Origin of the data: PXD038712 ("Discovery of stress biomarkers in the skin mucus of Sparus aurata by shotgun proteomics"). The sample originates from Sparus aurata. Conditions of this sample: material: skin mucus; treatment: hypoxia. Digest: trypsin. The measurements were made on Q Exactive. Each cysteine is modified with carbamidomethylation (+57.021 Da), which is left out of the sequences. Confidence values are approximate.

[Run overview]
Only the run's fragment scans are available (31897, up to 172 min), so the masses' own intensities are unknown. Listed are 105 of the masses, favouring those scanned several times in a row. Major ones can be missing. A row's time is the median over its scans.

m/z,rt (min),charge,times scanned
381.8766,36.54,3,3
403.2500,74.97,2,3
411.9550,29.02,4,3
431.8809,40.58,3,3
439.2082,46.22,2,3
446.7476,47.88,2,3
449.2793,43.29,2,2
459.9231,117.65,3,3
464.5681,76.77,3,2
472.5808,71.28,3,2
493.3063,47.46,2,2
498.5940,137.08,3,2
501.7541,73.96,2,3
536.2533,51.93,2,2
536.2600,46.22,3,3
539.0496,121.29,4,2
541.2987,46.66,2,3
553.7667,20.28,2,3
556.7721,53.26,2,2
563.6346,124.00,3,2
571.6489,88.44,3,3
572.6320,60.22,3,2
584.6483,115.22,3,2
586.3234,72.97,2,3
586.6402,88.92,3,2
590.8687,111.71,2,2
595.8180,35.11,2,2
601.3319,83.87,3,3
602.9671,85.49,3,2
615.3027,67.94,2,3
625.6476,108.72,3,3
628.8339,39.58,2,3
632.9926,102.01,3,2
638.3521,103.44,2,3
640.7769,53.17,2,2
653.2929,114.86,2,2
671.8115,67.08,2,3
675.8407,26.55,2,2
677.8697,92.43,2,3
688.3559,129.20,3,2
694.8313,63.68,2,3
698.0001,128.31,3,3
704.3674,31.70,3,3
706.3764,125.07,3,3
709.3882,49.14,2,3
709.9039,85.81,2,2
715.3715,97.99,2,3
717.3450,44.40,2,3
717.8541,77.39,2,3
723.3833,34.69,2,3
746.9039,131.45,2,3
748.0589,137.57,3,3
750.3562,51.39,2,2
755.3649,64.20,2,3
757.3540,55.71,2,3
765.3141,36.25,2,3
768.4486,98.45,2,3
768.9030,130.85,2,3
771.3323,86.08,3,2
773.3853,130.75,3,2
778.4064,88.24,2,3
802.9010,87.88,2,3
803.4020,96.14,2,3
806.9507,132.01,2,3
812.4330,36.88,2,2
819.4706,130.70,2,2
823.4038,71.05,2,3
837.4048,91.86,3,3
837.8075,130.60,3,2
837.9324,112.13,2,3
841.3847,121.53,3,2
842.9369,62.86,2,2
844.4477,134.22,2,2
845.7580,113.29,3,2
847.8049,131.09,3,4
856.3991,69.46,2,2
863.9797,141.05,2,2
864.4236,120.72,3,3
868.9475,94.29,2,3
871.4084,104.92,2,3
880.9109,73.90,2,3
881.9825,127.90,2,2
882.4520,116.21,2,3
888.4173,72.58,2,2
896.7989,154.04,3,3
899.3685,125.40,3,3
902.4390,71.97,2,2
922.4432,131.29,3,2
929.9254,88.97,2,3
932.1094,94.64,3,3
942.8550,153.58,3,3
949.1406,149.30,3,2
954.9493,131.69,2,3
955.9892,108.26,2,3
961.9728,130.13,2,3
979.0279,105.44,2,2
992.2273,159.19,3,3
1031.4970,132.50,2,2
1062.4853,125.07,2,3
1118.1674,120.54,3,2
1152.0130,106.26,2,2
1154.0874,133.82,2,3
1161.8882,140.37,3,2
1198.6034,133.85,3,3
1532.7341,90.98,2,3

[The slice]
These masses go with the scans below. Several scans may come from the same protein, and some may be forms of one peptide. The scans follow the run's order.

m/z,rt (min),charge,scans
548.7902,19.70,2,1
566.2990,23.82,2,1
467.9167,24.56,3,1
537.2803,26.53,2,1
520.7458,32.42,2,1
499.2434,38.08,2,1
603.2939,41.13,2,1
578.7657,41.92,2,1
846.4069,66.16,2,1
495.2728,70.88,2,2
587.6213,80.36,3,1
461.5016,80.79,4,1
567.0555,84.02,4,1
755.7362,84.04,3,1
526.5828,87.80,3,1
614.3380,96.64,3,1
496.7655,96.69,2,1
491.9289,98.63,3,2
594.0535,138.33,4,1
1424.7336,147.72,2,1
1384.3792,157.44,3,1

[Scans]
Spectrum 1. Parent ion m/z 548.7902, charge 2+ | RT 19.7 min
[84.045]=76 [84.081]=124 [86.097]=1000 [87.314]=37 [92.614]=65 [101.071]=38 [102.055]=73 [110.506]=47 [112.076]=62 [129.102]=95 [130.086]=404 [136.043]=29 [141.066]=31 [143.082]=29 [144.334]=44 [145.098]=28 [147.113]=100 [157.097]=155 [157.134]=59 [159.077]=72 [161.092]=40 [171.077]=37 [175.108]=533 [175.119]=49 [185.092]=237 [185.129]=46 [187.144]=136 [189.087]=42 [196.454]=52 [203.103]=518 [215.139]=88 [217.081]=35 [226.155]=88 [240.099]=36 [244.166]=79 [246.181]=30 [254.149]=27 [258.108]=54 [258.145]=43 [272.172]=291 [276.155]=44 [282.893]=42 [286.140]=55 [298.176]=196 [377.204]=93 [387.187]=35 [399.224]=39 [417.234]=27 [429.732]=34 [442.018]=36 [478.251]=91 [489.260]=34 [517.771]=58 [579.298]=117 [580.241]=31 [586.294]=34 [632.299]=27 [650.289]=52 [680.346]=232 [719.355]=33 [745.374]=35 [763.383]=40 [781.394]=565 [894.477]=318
Fragment matches:
147.113 y1
276.155 y2
377.204 y3
478.251 y4
579.298 y5
680.346 y6
781.394 y7
894.477 y8
203.103 b2
417.234 b4
129.102 y1-H2O
130.086 y1-NH3
258.145 y2-H2O
763.383 y7-H2O
489.260 y9-H2O++
185.092 b2-H2O
298.176 b3-H2O
399.224 b4-H2O
175.108 a2
187.144 internal-TI-CO
215.139 internal-TI
84.045 imm. E-H2O
84.081 imm. K-NH3
86.097 imm. L/I
102.055 imm. E
ID: TTITTTTTEK
Probability correct: 0.99

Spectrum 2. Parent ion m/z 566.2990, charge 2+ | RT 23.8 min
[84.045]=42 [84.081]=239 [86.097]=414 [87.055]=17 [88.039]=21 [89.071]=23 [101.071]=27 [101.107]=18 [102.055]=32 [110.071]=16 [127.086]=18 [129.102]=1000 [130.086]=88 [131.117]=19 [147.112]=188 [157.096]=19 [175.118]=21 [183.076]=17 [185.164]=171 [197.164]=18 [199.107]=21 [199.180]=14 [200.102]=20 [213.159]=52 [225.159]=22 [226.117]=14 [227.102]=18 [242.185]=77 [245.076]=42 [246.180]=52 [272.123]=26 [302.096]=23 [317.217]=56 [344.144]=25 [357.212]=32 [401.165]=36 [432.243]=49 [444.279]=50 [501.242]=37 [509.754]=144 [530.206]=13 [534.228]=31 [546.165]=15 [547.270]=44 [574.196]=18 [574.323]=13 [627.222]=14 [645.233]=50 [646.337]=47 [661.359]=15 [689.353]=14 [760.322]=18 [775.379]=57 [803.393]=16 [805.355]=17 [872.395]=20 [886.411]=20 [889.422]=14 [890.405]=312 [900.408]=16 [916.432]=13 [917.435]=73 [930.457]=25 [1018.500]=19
Fragment matches:
147.112 y1
246.180 y2
317.217 y3
432.243 y4
547.270 y5
646.337 y6
775.379 y7
890.405 y8
1018.500 y9
509.754 y9++
242.185 b2
357.212 b3
886.411 b8
129.102 y1-H2O
130.086 y1-NH3
872.395 y8-H2O
501.242 y9-NH3++
225.159 b2-NH3
245.076 internal-DE
302.096 internal-DDA
344.144 internal-DEV
401.165 internal-VDDA
84.045 imm. E-H2O
84.081 imm. K-NH3
86.097 imm. L/I
88.039 imm. D
101.107 imm. K
102.055 imm. E
ID: LKDEVDDAVK
Probability correct: 0.99

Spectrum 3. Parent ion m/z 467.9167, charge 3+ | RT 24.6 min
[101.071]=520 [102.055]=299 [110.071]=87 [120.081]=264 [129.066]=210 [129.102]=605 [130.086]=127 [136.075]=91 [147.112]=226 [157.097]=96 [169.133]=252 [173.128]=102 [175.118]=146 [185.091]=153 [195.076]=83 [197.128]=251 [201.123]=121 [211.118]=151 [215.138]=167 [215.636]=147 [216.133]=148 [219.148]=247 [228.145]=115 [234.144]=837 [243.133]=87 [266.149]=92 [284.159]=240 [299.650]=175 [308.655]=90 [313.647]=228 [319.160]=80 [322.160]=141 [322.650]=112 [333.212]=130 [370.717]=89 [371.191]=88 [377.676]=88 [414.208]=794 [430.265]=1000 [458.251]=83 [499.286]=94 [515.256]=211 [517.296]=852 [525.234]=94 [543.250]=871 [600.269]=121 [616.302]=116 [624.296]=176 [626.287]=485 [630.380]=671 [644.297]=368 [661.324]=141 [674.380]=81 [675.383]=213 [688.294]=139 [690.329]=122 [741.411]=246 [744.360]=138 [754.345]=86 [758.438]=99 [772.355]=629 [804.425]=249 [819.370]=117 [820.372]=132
Fragment matches:
147.112 y1
234.144 y2
333.212 y3
430.265 y4
215.636 y4++
517.296 y5
630.380 y6
758.438 y7
228.145 b2
414.208 b4
543.250 b5
644.297 b6
322.650 b6++
772.355 b7
129.102 y1-H2O
130.086 y1-NH3
216.133 y2-H2O
499.286 y5-H2O
741.411 y7-NH3
370.717 y7-H2O++
211.118 b2-NH3
626.287 b6-H2O
313.647 b6-H2O++
754.345 b7-H2O
377.676 b7-H2O++
515.256 a5
616.302 a6
744.360 a7
157.097 internal-SP-CO
169.133 internal-PV-CO
173.128 internal-LS-CO
185.091 internal-SP
197.128 internal-PV
201.123 internal-LS
266.149 internal-SPV-H2O
284.159 internal-SPV
371.191 internal-SPVS
101.071 imm. Q
102.055 imm. E
ID: ARADETQLSPVSK
Probability correct: 0.99

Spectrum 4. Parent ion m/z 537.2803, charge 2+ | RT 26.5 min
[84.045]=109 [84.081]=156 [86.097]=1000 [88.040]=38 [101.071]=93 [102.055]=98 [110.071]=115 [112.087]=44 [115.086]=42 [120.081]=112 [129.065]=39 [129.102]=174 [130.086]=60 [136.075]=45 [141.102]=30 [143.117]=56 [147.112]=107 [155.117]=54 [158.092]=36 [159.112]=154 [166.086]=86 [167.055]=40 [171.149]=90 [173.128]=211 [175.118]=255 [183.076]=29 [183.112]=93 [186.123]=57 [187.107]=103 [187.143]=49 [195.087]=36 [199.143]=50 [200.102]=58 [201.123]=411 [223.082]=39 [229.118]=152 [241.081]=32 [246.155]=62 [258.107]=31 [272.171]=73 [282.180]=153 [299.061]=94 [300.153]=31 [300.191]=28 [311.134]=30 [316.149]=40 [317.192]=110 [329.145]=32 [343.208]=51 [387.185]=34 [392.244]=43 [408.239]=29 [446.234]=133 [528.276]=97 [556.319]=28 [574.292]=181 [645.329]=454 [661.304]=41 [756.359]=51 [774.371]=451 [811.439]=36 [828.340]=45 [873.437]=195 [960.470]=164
Fragment matches:
175.118 y1
246.155 y2
317.192 y3
446.234 y4
574.292 y5
645.329 y6
774.371 y7
873.437 y8
960.470 y9
201.123 b2
300.191 b3
158.092 y1-NH3
756.359 y7-H2O
183.112 b2-H2O
282.180 b3-H2O
173.128 a2
528.276 p-H2O++
159.112 internal-SV-CO
187.107 internal-SV
200.102 internal-AQ
229.118 internal-VE
258.107 internal-QE
300.153 internal-VEA
311.134 internal-EAQ-H2O
316.149 internal-SVE
329.145 internal-EAQ
387.185 internal-SVEA
84.045 imm. E-H2O
86.097 imm. L/I
101.071 imm. Q
102.055 imm. E
112.087 imm. R-NH3
ID: LSVEAQEAAR
Probability correct: 0.99

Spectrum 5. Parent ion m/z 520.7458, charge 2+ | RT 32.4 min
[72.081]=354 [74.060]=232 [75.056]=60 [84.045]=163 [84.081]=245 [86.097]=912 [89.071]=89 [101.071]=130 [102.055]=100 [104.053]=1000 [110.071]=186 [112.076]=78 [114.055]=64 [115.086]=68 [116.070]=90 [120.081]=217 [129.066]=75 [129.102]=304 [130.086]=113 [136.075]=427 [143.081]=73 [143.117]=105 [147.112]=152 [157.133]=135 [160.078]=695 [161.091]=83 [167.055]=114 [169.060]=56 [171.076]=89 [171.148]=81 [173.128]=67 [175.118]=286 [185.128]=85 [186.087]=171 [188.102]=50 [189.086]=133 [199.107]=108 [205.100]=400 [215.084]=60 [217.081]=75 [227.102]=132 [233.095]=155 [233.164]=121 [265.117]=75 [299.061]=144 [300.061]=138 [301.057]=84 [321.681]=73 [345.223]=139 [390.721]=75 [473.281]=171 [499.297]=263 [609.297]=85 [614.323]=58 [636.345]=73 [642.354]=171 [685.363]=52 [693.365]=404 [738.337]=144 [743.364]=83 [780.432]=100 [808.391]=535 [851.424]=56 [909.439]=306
Fragment matches:
175.118 y1
345.223 y3
473.281 y4
636.345 y5
693.365 y6
808.391 y7
909.439 y8
233.095 b2
215.084 b2-H2O
205.100 a2
186.087 internal-QG
189.086 internal-TD-CO
217.081 internal-TD
74.060 imm. T
84.045 imm. Q-NH3
86.097 imm. L/I
101.071 imm. Q
104.053 imm. M
136.075 imm. Y
ID: MTDGYQGIR
Probability correct: 0.99

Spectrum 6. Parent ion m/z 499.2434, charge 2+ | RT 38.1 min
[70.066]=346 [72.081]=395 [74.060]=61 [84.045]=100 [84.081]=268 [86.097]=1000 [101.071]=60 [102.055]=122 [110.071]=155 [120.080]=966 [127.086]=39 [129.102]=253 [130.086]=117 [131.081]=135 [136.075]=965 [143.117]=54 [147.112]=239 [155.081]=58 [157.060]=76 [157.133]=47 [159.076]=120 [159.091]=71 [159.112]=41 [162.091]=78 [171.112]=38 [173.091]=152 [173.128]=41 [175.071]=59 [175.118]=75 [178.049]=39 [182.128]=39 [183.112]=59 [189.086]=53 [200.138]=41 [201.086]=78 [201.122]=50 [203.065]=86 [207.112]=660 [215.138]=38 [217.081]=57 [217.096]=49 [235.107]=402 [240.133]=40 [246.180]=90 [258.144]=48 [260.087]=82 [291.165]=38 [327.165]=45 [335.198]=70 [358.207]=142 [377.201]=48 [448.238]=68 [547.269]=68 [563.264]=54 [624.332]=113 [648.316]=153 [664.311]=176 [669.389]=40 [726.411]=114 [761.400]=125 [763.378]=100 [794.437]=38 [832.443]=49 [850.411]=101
Fragment matches:
147.112 y1
377.201 y3
448.238 y4
563.264 y5
664.311 y6
763.378 y7
850.411 y8
235.107 b2
129.102 y1-H2O
130.086 y1-NH3
258.144 y2-H2O
217.096 b2-H2O
207.112 a2
72.081 imm. V
74.060 imm. T
84.045 imm. E-H2O
84.081 imm. K-NH3
102.055 imm. E
120.080 imm. F
ID: FSVTDATEK
Probability correct: 0.99

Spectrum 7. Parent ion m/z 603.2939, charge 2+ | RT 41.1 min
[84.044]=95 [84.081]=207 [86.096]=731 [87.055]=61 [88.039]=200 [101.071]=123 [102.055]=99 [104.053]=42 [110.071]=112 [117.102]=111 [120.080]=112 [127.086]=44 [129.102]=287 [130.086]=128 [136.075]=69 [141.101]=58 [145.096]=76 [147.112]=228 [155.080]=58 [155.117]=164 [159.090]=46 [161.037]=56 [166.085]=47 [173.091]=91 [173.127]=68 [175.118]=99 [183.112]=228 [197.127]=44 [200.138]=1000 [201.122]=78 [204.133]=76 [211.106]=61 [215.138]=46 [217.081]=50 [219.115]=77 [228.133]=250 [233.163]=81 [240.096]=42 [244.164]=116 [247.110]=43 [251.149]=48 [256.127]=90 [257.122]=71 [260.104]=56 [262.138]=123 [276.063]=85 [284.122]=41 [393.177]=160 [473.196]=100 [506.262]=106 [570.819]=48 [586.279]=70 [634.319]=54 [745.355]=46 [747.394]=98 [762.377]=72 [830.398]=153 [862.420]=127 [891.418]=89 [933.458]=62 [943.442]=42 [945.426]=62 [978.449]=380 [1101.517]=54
Fragment matches:
147.112 y1
262.138 y2
393.177 y3
506.262 y4
634.319 y5
762.377 y6
891.418 y7
978.449 y8
228.133 b2
129.102 y1-H2O
130.086 y1-NH3
745.355 y6-NH3
211.106 b2-NH3
87.055 a1
200.138 a2
173.127 internal-LS-CO
183.112 internal-LS-H2O
201.122 internal-LS
217.081 internal-SE
257.122 internal-QQ
473.196 internal-SEQQ
84.044 imm. E-H2O
84.081 imm. K-NH3
86.096 imm. L/I
88.039 imm. D
101.071 imm. Q
102.055 imm. E
104.053 imm. M
ID: NLSEQQIMDK
Probability correct: 0.99

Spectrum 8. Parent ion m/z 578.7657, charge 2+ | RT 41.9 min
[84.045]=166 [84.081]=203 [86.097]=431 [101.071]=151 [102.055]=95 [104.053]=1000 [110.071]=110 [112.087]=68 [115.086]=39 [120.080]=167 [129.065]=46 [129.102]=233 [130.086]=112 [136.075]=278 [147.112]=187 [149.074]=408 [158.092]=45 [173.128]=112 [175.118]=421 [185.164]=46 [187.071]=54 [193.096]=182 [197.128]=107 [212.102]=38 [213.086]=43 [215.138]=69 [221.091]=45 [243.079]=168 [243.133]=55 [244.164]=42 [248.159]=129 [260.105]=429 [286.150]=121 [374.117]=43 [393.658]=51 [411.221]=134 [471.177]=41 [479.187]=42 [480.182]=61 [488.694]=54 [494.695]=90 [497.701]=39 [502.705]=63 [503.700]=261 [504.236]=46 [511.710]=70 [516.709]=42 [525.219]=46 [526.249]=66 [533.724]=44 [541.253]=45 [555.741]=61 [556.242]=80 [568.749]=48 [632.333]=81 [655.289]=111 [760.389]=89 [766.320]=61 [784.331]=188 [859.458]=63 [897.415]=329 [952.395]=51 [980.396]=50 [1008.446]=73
Fragment matches:
147.112 y1
248.159 y2
411.221 y3
526.249 y4
655.289 y5
784.331 y6
897.415 y7
260.105 b2
129.102 y1-H2O
130.086 y1-NH3
766.320 y6-H2O
1008.446 y8-NH3
504.236 y8-H2O++
243.079 b2-NH3
215.138 internal-IE-CO
243.133 internal-IE
374.117 internal-EED
84.045 imm. E-H2O
84.081 imm. K-NH3
86.097 imm. L/I
101.071 imm. Q
102.055 imm. E
104.053 imm. M
136.075 imm. Y
ID: MQIEEDYTK
Probability correct: 0.99

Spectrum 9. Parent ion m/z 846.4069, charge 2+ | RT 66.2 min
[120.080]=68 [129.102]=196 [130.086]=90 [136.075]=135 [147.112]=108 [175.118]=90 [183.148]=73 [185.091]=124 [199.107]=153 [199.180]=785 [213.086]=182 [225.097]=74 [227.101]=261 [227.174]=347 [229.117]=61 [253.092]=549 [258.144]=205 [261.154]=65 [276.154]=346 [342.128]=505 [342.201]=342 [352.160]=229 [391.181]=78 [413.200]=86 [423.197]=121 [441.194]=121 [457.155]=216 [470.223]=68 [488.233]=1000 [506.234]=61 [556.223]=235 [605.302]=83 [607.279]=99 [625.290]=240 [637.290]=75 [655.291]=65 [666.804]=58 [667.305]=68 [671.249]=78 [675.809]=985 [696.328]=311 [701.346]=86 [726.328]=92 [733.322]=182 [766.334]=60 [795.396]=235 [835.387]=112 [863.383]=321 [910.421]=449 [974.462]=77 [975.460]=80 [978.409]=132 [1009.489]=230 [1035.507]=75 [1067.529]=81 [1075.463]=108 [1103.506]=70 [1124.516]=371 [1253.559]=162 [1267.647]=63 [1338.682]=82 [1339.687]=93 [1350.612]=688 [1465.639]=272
Fragment matches:
147.112 y1
276.154 y2
391.181 y3
488.233 y4
625.290 y5
696.328 y6
795.396 y7
910.421 y8
1009.489 y9
1124.516 y10
1253.559 y11
1350.612 y12
675.809 y12++
1465.639 y13
733.322 y13++
227.174 b2
342.201 b3
1067.529 b10
129.102 y1-H2O
130.086 y1-NH3
258.144 y2-H2O
470.223 y4-H2O
607.279 y5-H2O
666.804 y12-H2O++
199.180 a2
185.091 internal-DP-CO
199.107 internal-PE-CO
213.086 internal-DP
227.101 internal-PE
229.117 internal-LD
342.128 internal-DPE
441.194 internal-PEDV
457.155 internal-DPED
556.223 internal-PEDVD
655.291 internal-PEDVDV
ID: LLDPEDVDVAHPDEK
Probability correct: 0.99
Likely also present: DHVATVVSTLNYENK, charge 2, m/z 845.42; its peaks: b2 253.092, y2 261.154, b3 352.160, b4 423.197, y5 667.305, y11 1267.647, y12 1338.682

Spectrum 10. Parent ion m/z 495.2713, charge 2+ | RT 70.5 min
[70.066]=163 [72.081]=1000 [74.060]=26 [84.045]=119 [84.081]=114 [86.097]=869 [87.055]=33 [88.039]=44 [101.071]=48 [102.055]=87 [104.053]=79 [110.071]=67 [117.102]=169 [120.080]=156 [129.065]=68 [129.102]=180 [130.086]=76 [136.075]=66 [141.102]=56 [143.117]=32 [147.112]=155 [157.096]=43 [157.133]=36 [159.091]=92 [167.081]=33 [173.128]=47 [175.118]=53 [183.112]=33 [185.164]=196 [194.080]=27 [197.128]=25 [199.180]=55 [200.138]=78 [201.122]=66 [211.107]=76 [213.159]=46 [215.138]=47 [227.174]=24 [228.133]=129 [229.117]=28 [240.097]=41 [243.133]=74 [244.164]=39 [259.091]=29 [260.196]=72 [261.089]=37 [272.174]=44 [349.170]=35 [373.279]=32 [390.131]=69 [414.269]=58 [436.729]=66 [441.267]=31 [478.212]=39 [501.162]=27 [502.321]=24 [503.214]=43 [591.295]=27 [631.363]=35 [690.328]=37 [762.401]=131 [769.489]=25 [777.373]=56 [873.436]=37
Fragment matches:
147.112 y1
260.196 y2
373.279 y3
502.321 y4
631.363 y5
762.401 y6
228.133 b2
129.102 y1-H2O
130.086 y1-NH3
873.436 y7-NH3
436.729 y7-H2O++
211.107 b2-NH3
200.138 a2
199.180 internal-LL-CO
215.138 internal-EL-CO
227.174 internal-LL
243.133 internal-EL
259.091 internal-EE
261.089 internal-ME
390.131 internal-MEE
503.214 internal-MEEL
72.081 imm. V
84.045 imm. E-H2O
84.081 imm. K-NH3
86.097 imm. L/I
101.071 imm. Q
102.055 imm. E
104.053 imm. M
ID: VQMEELLK
Probability correct: 0.99

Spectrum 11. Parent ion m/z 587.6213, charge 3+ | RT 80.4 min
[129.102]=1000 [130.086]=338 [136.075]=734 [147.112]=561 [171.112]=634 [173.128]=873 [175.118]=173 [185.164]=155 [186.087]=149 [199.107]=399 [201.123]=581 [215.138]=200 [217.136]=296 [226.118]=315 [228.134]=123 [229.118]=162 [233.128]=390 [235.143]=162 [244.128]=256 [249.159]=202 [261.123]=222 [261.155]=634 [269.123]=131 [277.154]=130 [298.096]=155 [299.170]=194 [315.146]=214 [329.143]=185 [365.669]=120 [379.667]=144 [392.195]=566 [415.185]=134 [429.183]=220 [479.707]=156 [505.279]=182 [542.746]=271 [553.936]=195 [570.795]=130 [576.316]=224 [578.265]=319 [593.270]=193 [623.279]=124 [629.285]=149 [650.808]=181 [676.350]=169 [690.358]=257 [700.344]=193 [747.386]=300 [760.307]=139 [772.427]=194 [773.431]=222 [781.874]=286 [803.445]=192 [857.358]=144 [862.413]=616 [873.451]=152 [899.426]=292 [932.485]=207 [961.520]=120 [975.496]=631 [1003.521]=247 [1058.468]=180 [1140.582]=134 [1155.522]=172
Fragment matches:
147.112 y1
261.155 y2
392.195 y3
505.279 y4
576.316 y5
690.358 y6
803.445 y7
932.485 y8
1003.521 y9
1140.582 y10
570.795 y10++
650.808 y11++
700.344 y12++
781.874 y13++
553.936 y14+++
199.107 b2
379.667 b6++
415.185 b7++
479.707 b8++
593.270 b10++
129.102 y1-H2O
130.086 y1-NH3
244.128 y2-NH3
171.112 a2
299.170 internal-LNA
136.075 imm. Y
ID: TPYVCHAELNAIMNK
Probability correct: 0.99

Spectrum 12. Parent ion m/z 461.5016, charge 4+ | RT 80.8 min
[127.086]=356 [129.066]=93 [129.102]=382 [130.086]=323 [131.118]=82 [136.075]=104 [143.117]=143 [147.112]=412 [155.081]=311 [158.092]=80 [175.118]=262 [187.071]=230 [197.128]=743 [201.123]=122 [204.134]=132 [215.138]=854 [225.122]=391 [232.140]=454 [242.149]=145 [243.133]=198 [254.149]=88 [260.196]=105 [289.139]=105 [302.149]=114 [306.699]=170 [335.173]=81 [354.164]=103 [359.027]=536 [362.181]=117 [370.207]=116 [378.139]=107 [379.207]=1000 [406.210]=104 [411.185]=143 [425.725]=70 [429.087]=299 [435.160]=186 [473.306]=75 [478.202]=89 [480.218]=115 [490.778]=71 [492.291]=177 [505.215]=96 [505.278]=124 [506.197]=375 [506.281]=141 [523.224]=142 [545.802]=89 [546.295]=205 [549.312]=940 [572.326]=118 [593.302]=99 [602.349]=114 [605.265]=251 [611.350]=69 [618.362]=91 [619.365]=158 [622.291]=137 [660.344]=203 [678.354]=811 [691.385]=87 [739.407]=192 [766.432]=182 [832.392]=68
Fragment matches:
147.112 y1
260.196 y2
473.306 y5
602.349 y6
739.407 y7
370.207 y7++
490.778 y9++
611.350 y11++
523.224 b5
622.291 b6
129.102 y1-H2O
130.086 y1-NH3
425.725 y8-NH3++
545.802 y10-H2O++
546.295 y10-NH3++
378.139 b3-NH3
435.160 b4-NH3
505.215 b5-H2O
506.197 b5-NH3
605.265 b6-NH3
379.207 internal-LQH
ID: QEHGAVLQLQHEAAALK
Probability correct: 0.99
Likely also present: GPFLVAMGK, charge 2, m/z 460.26; its peaks: b2 155.081, y2 204.134, b3 302.149, y3 335.173, y4 406.210, y5 505.278, y6 618.362

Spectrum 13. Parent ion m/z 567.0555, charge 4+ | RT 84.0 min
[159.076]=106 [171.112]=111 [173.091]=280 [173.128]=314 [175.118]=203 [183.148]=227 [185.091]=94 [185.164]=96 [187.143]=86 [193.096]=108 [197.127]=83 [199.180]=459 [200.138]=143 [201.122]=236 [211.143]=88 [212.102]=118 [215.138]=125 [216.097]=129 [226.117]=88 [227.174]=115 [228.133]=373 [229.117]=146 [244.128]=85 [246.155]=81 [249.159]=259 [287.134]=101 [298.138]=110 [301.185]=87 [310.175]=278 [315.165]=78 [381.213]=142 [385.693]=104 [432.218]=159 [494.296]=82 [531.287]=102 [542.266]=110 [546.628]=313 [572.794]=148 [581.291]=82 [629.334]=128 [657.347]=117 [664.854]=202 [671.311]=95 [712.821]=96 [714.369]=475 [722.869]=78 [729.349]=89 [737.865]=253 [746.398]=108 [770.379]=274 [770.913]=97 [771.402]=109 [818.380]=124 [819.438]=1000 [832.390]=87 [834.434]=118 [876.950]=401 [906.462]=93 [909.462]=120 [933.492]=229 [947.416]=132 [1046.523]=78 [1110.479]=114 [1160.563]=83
Fragment matches:
310.175 y2
381.213 y3
494.296 y4
834.434 y7
933.492 y8
657.347 y11++
714.369 y12++
770.913 y13++
819.438 y14++
546.628 y14+++
876.950 y15++
173.091 b2
287.134 b4
212.102 b3-H2O
216.097 internal-TGG
228.133 internal-GGI
315.165 internal-INS
ID: ATGGIIDPINSHRVPNEIAYK
Probability correct: 0.99

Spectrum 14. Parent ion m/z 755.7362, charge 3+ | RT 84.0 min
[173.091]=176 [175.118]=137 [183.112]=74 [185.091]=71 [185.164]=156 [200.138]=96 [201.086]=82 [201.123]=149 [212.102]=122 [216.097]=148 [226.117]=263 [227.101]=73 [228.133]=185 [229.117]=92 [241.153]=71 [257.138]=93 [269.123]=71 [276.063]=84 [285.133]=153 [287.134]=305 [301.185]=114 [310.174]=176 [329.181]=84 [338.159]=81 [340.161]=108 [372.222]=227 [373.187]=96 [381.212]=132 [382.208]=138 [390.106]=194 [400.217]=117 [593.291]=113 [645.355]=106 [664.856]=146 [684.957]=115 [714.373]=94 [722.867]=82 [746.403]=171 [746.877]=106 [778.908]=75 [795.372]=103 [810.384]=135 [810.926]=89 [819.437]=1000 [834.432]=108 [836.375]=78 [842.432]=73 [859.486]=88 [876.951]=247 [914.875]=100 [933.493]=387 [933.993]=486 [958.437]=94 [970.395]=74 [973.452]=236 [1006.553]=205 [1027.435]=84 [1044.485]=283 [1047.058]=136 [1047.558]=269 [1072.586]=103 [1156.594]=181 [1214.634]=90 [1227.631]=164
Same neutral mass as scan 13, at another charge and at about the same time. Shared peaks include scan 13's b4, y2, y3, y7, y8, y12++, y14++ and y15++.
Fragment matches:
310.174 y2
381.212 y3
834.432 y7
933.493 y8
714.373 y12++
819.437 y14++
876.951 y15++
1047.058 y19++
173.091 b2
287.134 b4
400.217 b5
810.926 y14-NH3++
212.102 b3-H2O
269.123 b4-H2O
382.208 b5-H2O
933.993 b18-H2O++
372.222 a5
216.097 internal-TGG
228.133 internal-GGI
329.181 internal-TGGI
1047.558 y19++ isotope
ID: ATGGIIDPINSHRVPNEIAYK
Probability correct: 0.99

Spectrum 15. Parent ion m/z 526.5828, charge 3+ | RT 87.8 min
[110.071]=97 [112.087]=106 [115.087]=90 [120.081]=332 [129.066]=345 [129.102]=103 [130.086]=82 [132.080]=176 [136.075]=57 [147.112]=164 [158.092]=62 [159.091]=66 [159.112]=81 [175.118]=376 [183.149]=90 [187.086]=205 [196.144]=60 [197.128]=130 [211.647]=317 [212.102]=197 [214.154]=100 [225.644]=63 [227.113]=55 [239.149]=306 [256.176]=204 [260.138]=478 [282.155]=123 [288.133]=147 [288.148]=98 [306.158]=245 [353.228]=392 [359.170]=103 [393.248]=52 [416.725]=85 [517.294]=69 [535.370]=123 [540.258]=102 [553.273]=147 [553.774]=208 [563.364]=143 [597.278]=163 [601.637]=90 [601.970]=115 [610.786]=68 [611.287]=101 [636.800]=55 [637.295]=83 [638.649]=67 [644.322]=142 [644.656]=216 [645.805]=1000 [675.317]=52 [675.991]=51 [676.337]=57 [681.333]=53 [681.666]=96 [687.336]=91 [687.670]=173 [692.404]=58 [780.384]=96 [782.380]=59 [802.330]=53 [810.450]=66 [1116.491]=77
Fragment matches:
175.118 y1
288.148 y4++
540.258 y8++
597.278 y9++
645.805 y10++
288.133 b2
158.092 y1-NH3
802.330 y6-NH3
636.800 y10-H2O++
637.295 y10-NH3++
260.138 a2
359.170 internal-PNF
112.087 imm. R-NH3
120.081 imm. F
159.091 imm. W
ID: TWPNFIEDERDR
Probability correct: 0.90

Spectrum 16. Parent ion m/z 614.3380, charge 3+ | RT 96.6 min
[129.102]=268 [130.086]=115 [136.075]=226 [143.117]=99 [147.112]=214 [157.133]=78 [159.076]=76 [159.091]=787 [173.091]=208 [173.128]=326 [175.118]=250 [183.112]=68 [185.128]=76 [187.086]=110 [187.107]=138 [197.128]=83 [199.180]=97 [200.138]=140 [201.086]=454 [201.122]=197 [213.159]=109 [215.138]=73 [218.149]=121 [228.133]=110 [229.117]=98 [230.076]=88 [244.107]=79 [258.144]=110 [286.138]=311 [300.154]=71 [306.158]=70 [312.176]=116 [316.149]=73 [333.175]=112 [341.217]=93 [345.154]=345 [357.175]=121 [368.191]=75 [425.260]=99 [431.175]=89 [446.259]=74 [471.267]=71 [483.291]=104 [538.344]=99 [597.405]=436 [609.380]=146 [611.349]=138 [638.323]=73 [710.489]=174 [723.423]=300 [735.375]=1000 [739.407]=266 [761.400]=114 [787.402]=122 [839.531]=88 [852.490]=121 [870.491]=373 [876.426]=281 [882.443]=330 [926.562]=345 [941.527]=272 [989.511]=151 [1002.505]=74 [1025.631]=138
Fragment matches:
147.112 y1
218.149 y2
333.175 y3
446.259 y4
761.400 y7
876.426 y8
989.511 y9
483.291 b5
611.349 b6
739.407 b7
852.490 b8
129.102 y1-H2O
130.086 y1-NH3
200.138 y2-H2O
201.122 y2-NH3
316.149 y3-NH3
ID: KPVSAQQLLDSDIIDAK
Probability correct: 0.99
Likely also present: AEVSELPVIIR, charge 2, m/z 613.36; its peaks: y1 175.118, b2 201.086, b3 300.154, y5 597.405, y6 710.489, y7 839.531, y8 926.562, y9 1025.631

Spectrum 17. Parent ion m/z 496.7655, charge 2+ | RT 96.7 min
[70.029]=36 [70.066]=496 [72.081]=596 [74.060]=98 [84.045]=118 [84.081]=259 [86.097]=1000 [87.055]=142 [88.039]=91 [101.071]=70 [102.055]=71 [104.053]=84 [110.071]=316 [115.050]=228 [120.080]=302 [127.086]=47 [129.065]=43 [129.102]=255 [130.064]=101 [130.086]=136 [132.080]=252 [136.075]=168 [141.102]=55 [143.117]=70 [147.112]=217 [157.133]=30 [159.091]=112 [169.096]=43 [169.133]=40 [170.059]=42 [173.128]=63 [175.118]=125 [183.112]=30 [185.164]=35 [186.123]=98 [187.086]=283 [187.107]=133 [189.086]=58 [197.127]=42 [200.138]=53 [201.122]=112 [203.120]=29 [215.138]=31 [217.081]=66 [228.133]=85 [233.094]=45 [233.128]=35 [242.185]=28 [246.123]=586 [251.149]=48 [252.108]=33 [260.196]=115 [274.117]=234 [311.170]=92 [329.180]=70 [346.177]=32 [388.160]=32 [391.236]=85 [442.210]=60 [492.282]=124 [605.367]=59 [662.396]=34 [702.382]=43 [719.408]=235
Fragment matches:
147.112 y1
260.196 y2
391.236 y3
492.282 y4
605.367 y5
719.408 y6
274.117 b2
388.160 b3
129.102 y1-H2O
130.086 y1-NH3
242.185 y2-H2O
702.382 y6-NH3
246.123 a2
311.170 internal-NIT-H2O
329.180 internal-NIT
346.177 internal-ITM
74.060 imm. T
84.081 imm. K-NH3
86.097 imm. L/I
87.055 imm. N
104.053 imm. M
159.091 imm. W
ID: SWNITMLK
Probability correct: 0.99

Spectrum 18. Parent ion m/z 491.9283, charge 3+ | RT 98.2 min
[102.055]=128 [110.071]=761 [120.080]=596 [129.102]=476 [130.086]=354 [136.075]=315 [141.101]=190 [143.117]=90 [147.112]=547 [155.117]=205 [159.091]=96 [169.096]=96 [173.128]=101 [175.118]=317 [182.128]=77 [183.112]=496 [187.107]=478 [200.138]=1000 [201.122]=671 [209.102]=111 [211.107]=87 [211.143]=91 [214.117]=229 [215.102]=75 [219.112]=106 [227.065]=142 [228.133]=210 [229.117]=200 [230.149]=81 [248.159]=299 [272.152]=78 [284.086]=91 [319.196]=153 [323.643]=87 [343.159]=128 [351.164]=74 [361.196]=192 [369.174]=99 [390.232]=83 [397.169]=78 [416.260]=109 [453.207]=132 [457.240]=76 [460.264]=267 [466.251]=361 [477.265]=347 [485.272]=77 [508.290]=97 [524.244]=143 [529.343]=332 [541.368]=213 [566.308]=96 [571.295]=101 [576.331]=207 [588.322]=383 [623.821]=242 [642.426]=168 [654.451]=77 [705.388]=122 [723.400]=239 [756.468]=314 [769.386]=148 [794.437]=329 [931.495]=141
Fragment matches:
147.112 y1
248.159 y2
319.196 y3
390.232 y4
477.265 y5
576.331 y6
723.400 y7
794.437 y8
931.495 y9
466.251 y9++
566.308 y11++
623.821 y12++
228.133 b2
343.159 b3
129.102 y1-H2O
130.086 y1-NH3
230.149 y2-H2O
187.107 y4-NH3++
705.388 y7-H2O
211.107 b2-NH3
200.138 a2
173.128 internal-SL-CO
183.112 internal-SL-H2O
201.122 internal-SL
209.102 internal-HA
219.112 internal-AF
453.207 internal-DSLH
110.071 imm. H
120.080 imm. F
ID: NLDSLHAFVSAATK
Probability correct: 0.99
Likely also present: DLNIIQIR, charge 2, m/z 492.80; its peaks: y1 175.118, b2 229.117, y3 416.260, y4 529.343, y5 642.426, y6 756.468

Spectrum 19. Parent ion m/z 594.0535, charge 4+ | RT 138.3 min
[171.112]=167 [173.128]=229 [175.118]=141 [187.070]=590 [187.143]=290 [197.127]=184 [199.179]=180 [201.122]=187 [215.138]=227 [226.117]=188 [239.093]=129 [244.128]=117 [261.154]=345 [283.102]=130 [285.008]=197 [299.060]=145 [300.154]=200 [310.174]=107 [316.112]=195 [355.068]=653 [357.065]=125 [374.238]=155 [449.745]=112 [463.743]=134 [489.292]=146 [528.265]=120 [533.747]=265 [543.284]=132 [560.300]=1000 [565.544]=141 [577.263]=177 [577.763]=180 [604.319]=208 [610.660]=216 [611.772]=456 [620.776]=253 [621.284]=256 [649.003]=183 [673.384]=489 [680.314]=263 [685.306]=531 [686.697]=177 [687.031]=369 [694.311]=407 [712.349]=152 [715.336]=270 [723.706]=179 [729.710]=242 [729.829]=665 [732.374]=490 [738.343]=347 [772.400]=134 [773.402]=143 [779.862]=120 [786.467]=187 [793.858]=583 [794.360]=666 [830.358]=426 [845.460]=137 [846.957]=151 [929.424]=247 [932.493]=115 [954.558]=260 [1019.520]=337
Fragment matches:
489.292 y3
604.319 y4
732.374 y5
845.460 y6
932.493 y7
1019.520 y8
846.957 y13++
610.660 y14+++
649.003 y15+++
686.697 y16+++
729.710 y17+++
187.070 b2
316.112 b3
712.349 b12-H2O++
687.031 y16+++ isotope
ID: DAELDHYRQLLSSLQDRWK
Probability correct: 0.99
Likely also present: TRDVQDDVHSSFAQLLGELNK, charge 4, m/z 593.80; its peaks: y2 261.154, y3 374.238, y5 560.300, y6 673.384, b6 715.336, y7 786.467, b7 830.358, b8 929.424

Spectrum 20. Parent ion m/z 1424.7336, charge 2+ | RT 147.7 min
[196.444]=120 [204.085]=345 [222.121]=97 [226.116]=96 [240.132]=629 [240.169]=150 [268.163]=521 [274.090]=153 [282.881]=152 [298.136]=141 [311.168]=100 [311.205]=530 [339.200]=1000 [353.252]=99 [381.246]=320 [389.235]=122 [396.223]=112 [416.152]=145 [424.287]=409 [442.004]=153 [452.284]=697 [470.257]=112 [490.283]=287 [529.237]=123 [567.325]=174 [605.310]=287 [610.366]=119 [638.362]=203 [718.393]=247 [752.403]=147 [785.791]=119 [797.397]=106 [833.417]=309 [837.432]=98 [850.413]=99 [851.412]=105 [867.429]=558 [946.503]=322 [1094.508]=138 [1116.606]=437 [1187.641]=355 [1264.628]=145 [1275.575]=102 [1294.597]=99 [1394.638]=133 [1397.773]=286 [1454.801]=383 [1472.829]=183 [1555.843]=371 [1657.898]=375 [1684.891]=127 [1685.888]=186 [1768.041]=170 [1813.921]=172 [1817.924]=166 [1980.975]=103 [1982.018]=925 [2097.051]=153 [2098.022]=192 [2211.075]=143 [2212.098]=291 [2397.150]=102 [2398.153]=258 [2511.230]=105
Fragment matches:
389.235 y3
490.283 y4
605.310 y5
718.393 y6
833.417 y7
946.503 y8
1116.606 y10
1187.641 y11
1397.773 y13
1454.801 y14
1555.843 y15
1684.891 y16
1813.921 y17
1982.018 y19
2097.051 y20
2211.075 y21
2397.150 y22
240.132 b3
339.200 b4
452.284 b5
638.362 b6
752.403 b7
867.429 b8
1394.638 b13
222.121 b3-H2O
311.205 a4
424.287 a5
610.366 a6
268.163 internal-PAV
298.136 internal-PAE
381.246 internal-PAVI
416.152 internal-WND
529.237 internal-IWND
567.325 internal-PAVIW
1685.888 y16 isotope
2398.153 y22 isotope
ID: APAVIWNDPAEETGPIAGILDIDTLEK
Probability correct: 0.99

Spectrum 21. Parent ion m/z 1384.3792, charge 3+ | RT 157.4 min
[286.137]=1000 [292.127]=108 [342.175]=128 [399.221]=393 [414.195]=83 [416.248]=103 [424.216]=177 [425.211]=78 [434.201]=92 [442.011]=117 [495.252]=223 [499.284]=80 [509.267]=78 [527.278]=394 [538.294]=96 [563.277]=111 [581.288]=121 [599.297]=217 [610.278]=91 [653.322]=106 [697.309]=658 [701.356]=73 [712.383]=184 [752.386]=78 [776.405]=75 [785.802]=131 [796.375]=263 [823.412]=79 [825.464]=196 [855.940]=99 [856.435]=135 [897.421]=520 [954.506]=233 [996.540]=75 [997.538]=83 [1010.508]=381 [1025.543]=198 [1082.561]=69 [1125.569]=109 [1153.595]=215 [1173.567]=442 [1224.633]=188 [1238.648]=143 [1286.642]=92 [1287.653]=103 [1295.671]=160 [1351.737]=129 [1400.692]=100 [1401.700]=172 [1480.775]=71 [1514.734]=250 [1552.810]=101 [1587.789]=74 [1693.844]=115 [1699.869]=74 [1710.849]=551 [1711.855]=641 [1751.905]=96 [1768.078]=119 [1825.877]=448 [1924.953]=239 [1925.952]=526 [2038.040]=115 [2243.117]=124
Fragment matches: no assignments
ID: unidentified

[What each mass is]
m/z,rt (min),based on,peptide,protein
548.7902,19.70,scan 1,TTITTTTTEK,EPPK1
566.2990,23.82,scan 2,LKDEVDDAVK,Plectin b (A0A671WSJ2)
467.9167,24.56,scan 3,ARADETQLSPVSK,Plectin b (A0A671WSJ2)
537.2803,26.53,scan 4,LSVEAQEAAR,Plectin b (A0A671WSJ2)
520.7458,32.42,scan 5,MTDGYQGIR,Plectin b (A0A671WSJ2)
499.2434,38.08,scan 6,FSVTDATEK,Plectin b (A0A671WSJ2)
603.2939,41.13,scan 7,NLSEQQIMDK,Plectin b (A0A671WSJ2)
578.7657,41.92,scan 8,MQIEEDYTK,Plectin b (A0A671WSJ2)
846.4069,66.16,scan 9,LLDPEDVDVAHPDEK,Plectin b (A0A671WSJ2)
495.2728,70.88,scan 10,VQMEELLK,Plectin b (A0A671WSJ2)
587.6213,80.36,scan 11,TPYVCHAELNAIMNK,Deoxycytidylate deaminase (A0A671VX37)
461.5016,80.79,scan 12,QEHGAVLQLQHEAAALK,Plectin b (A0A671WSJ2)
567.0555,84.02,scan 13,ATGGIIDPINSHRVPNEIAYK,Plectin b (A0A671WSJ2)
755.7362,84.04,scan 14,ATGGIIDPINSHRVPNEIAYK,Plectin b (A0A671WSJ2)
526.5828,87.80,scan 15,TWPNFIEDERDR,Plectin b (A0A671WSJ2)
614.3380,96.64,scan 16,KPVSAQQLLDSDIIDAK,EPPK1
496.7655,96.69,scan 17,SWNITMLK,a variant or close relative of Plectin b (A0A671WSJ2)
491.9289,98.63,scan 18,NLDSLHAFVSAATK,Plectin b (A0A671WSJ2)
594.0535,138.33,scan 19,DAELDHYRQLLSSLQDRWK,Plectin b (A0A671WSJ2)
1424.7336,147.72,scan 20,APAVIWNDPAEETGPIAGILDIDTLEK,Plectin b (A0A671WSJ2)
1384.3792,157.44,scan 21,unlabelled,-

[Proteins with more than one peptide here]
- Scans 1 and 16: 2 peptides of Epiplakin 1 (EPPK1, A0A671YTV5). These scans cover residues 864-880 and 2848-2857 of its 3531 residues.
- Scans 2, 3, 4, 5, 6, 7, 8, 9, 10, 12, 13, 14, 15, 17, 18, 19 and 20: 16 peptides of Plectin b (LOC115567390, A0A671WSJ2) or of its close relatives.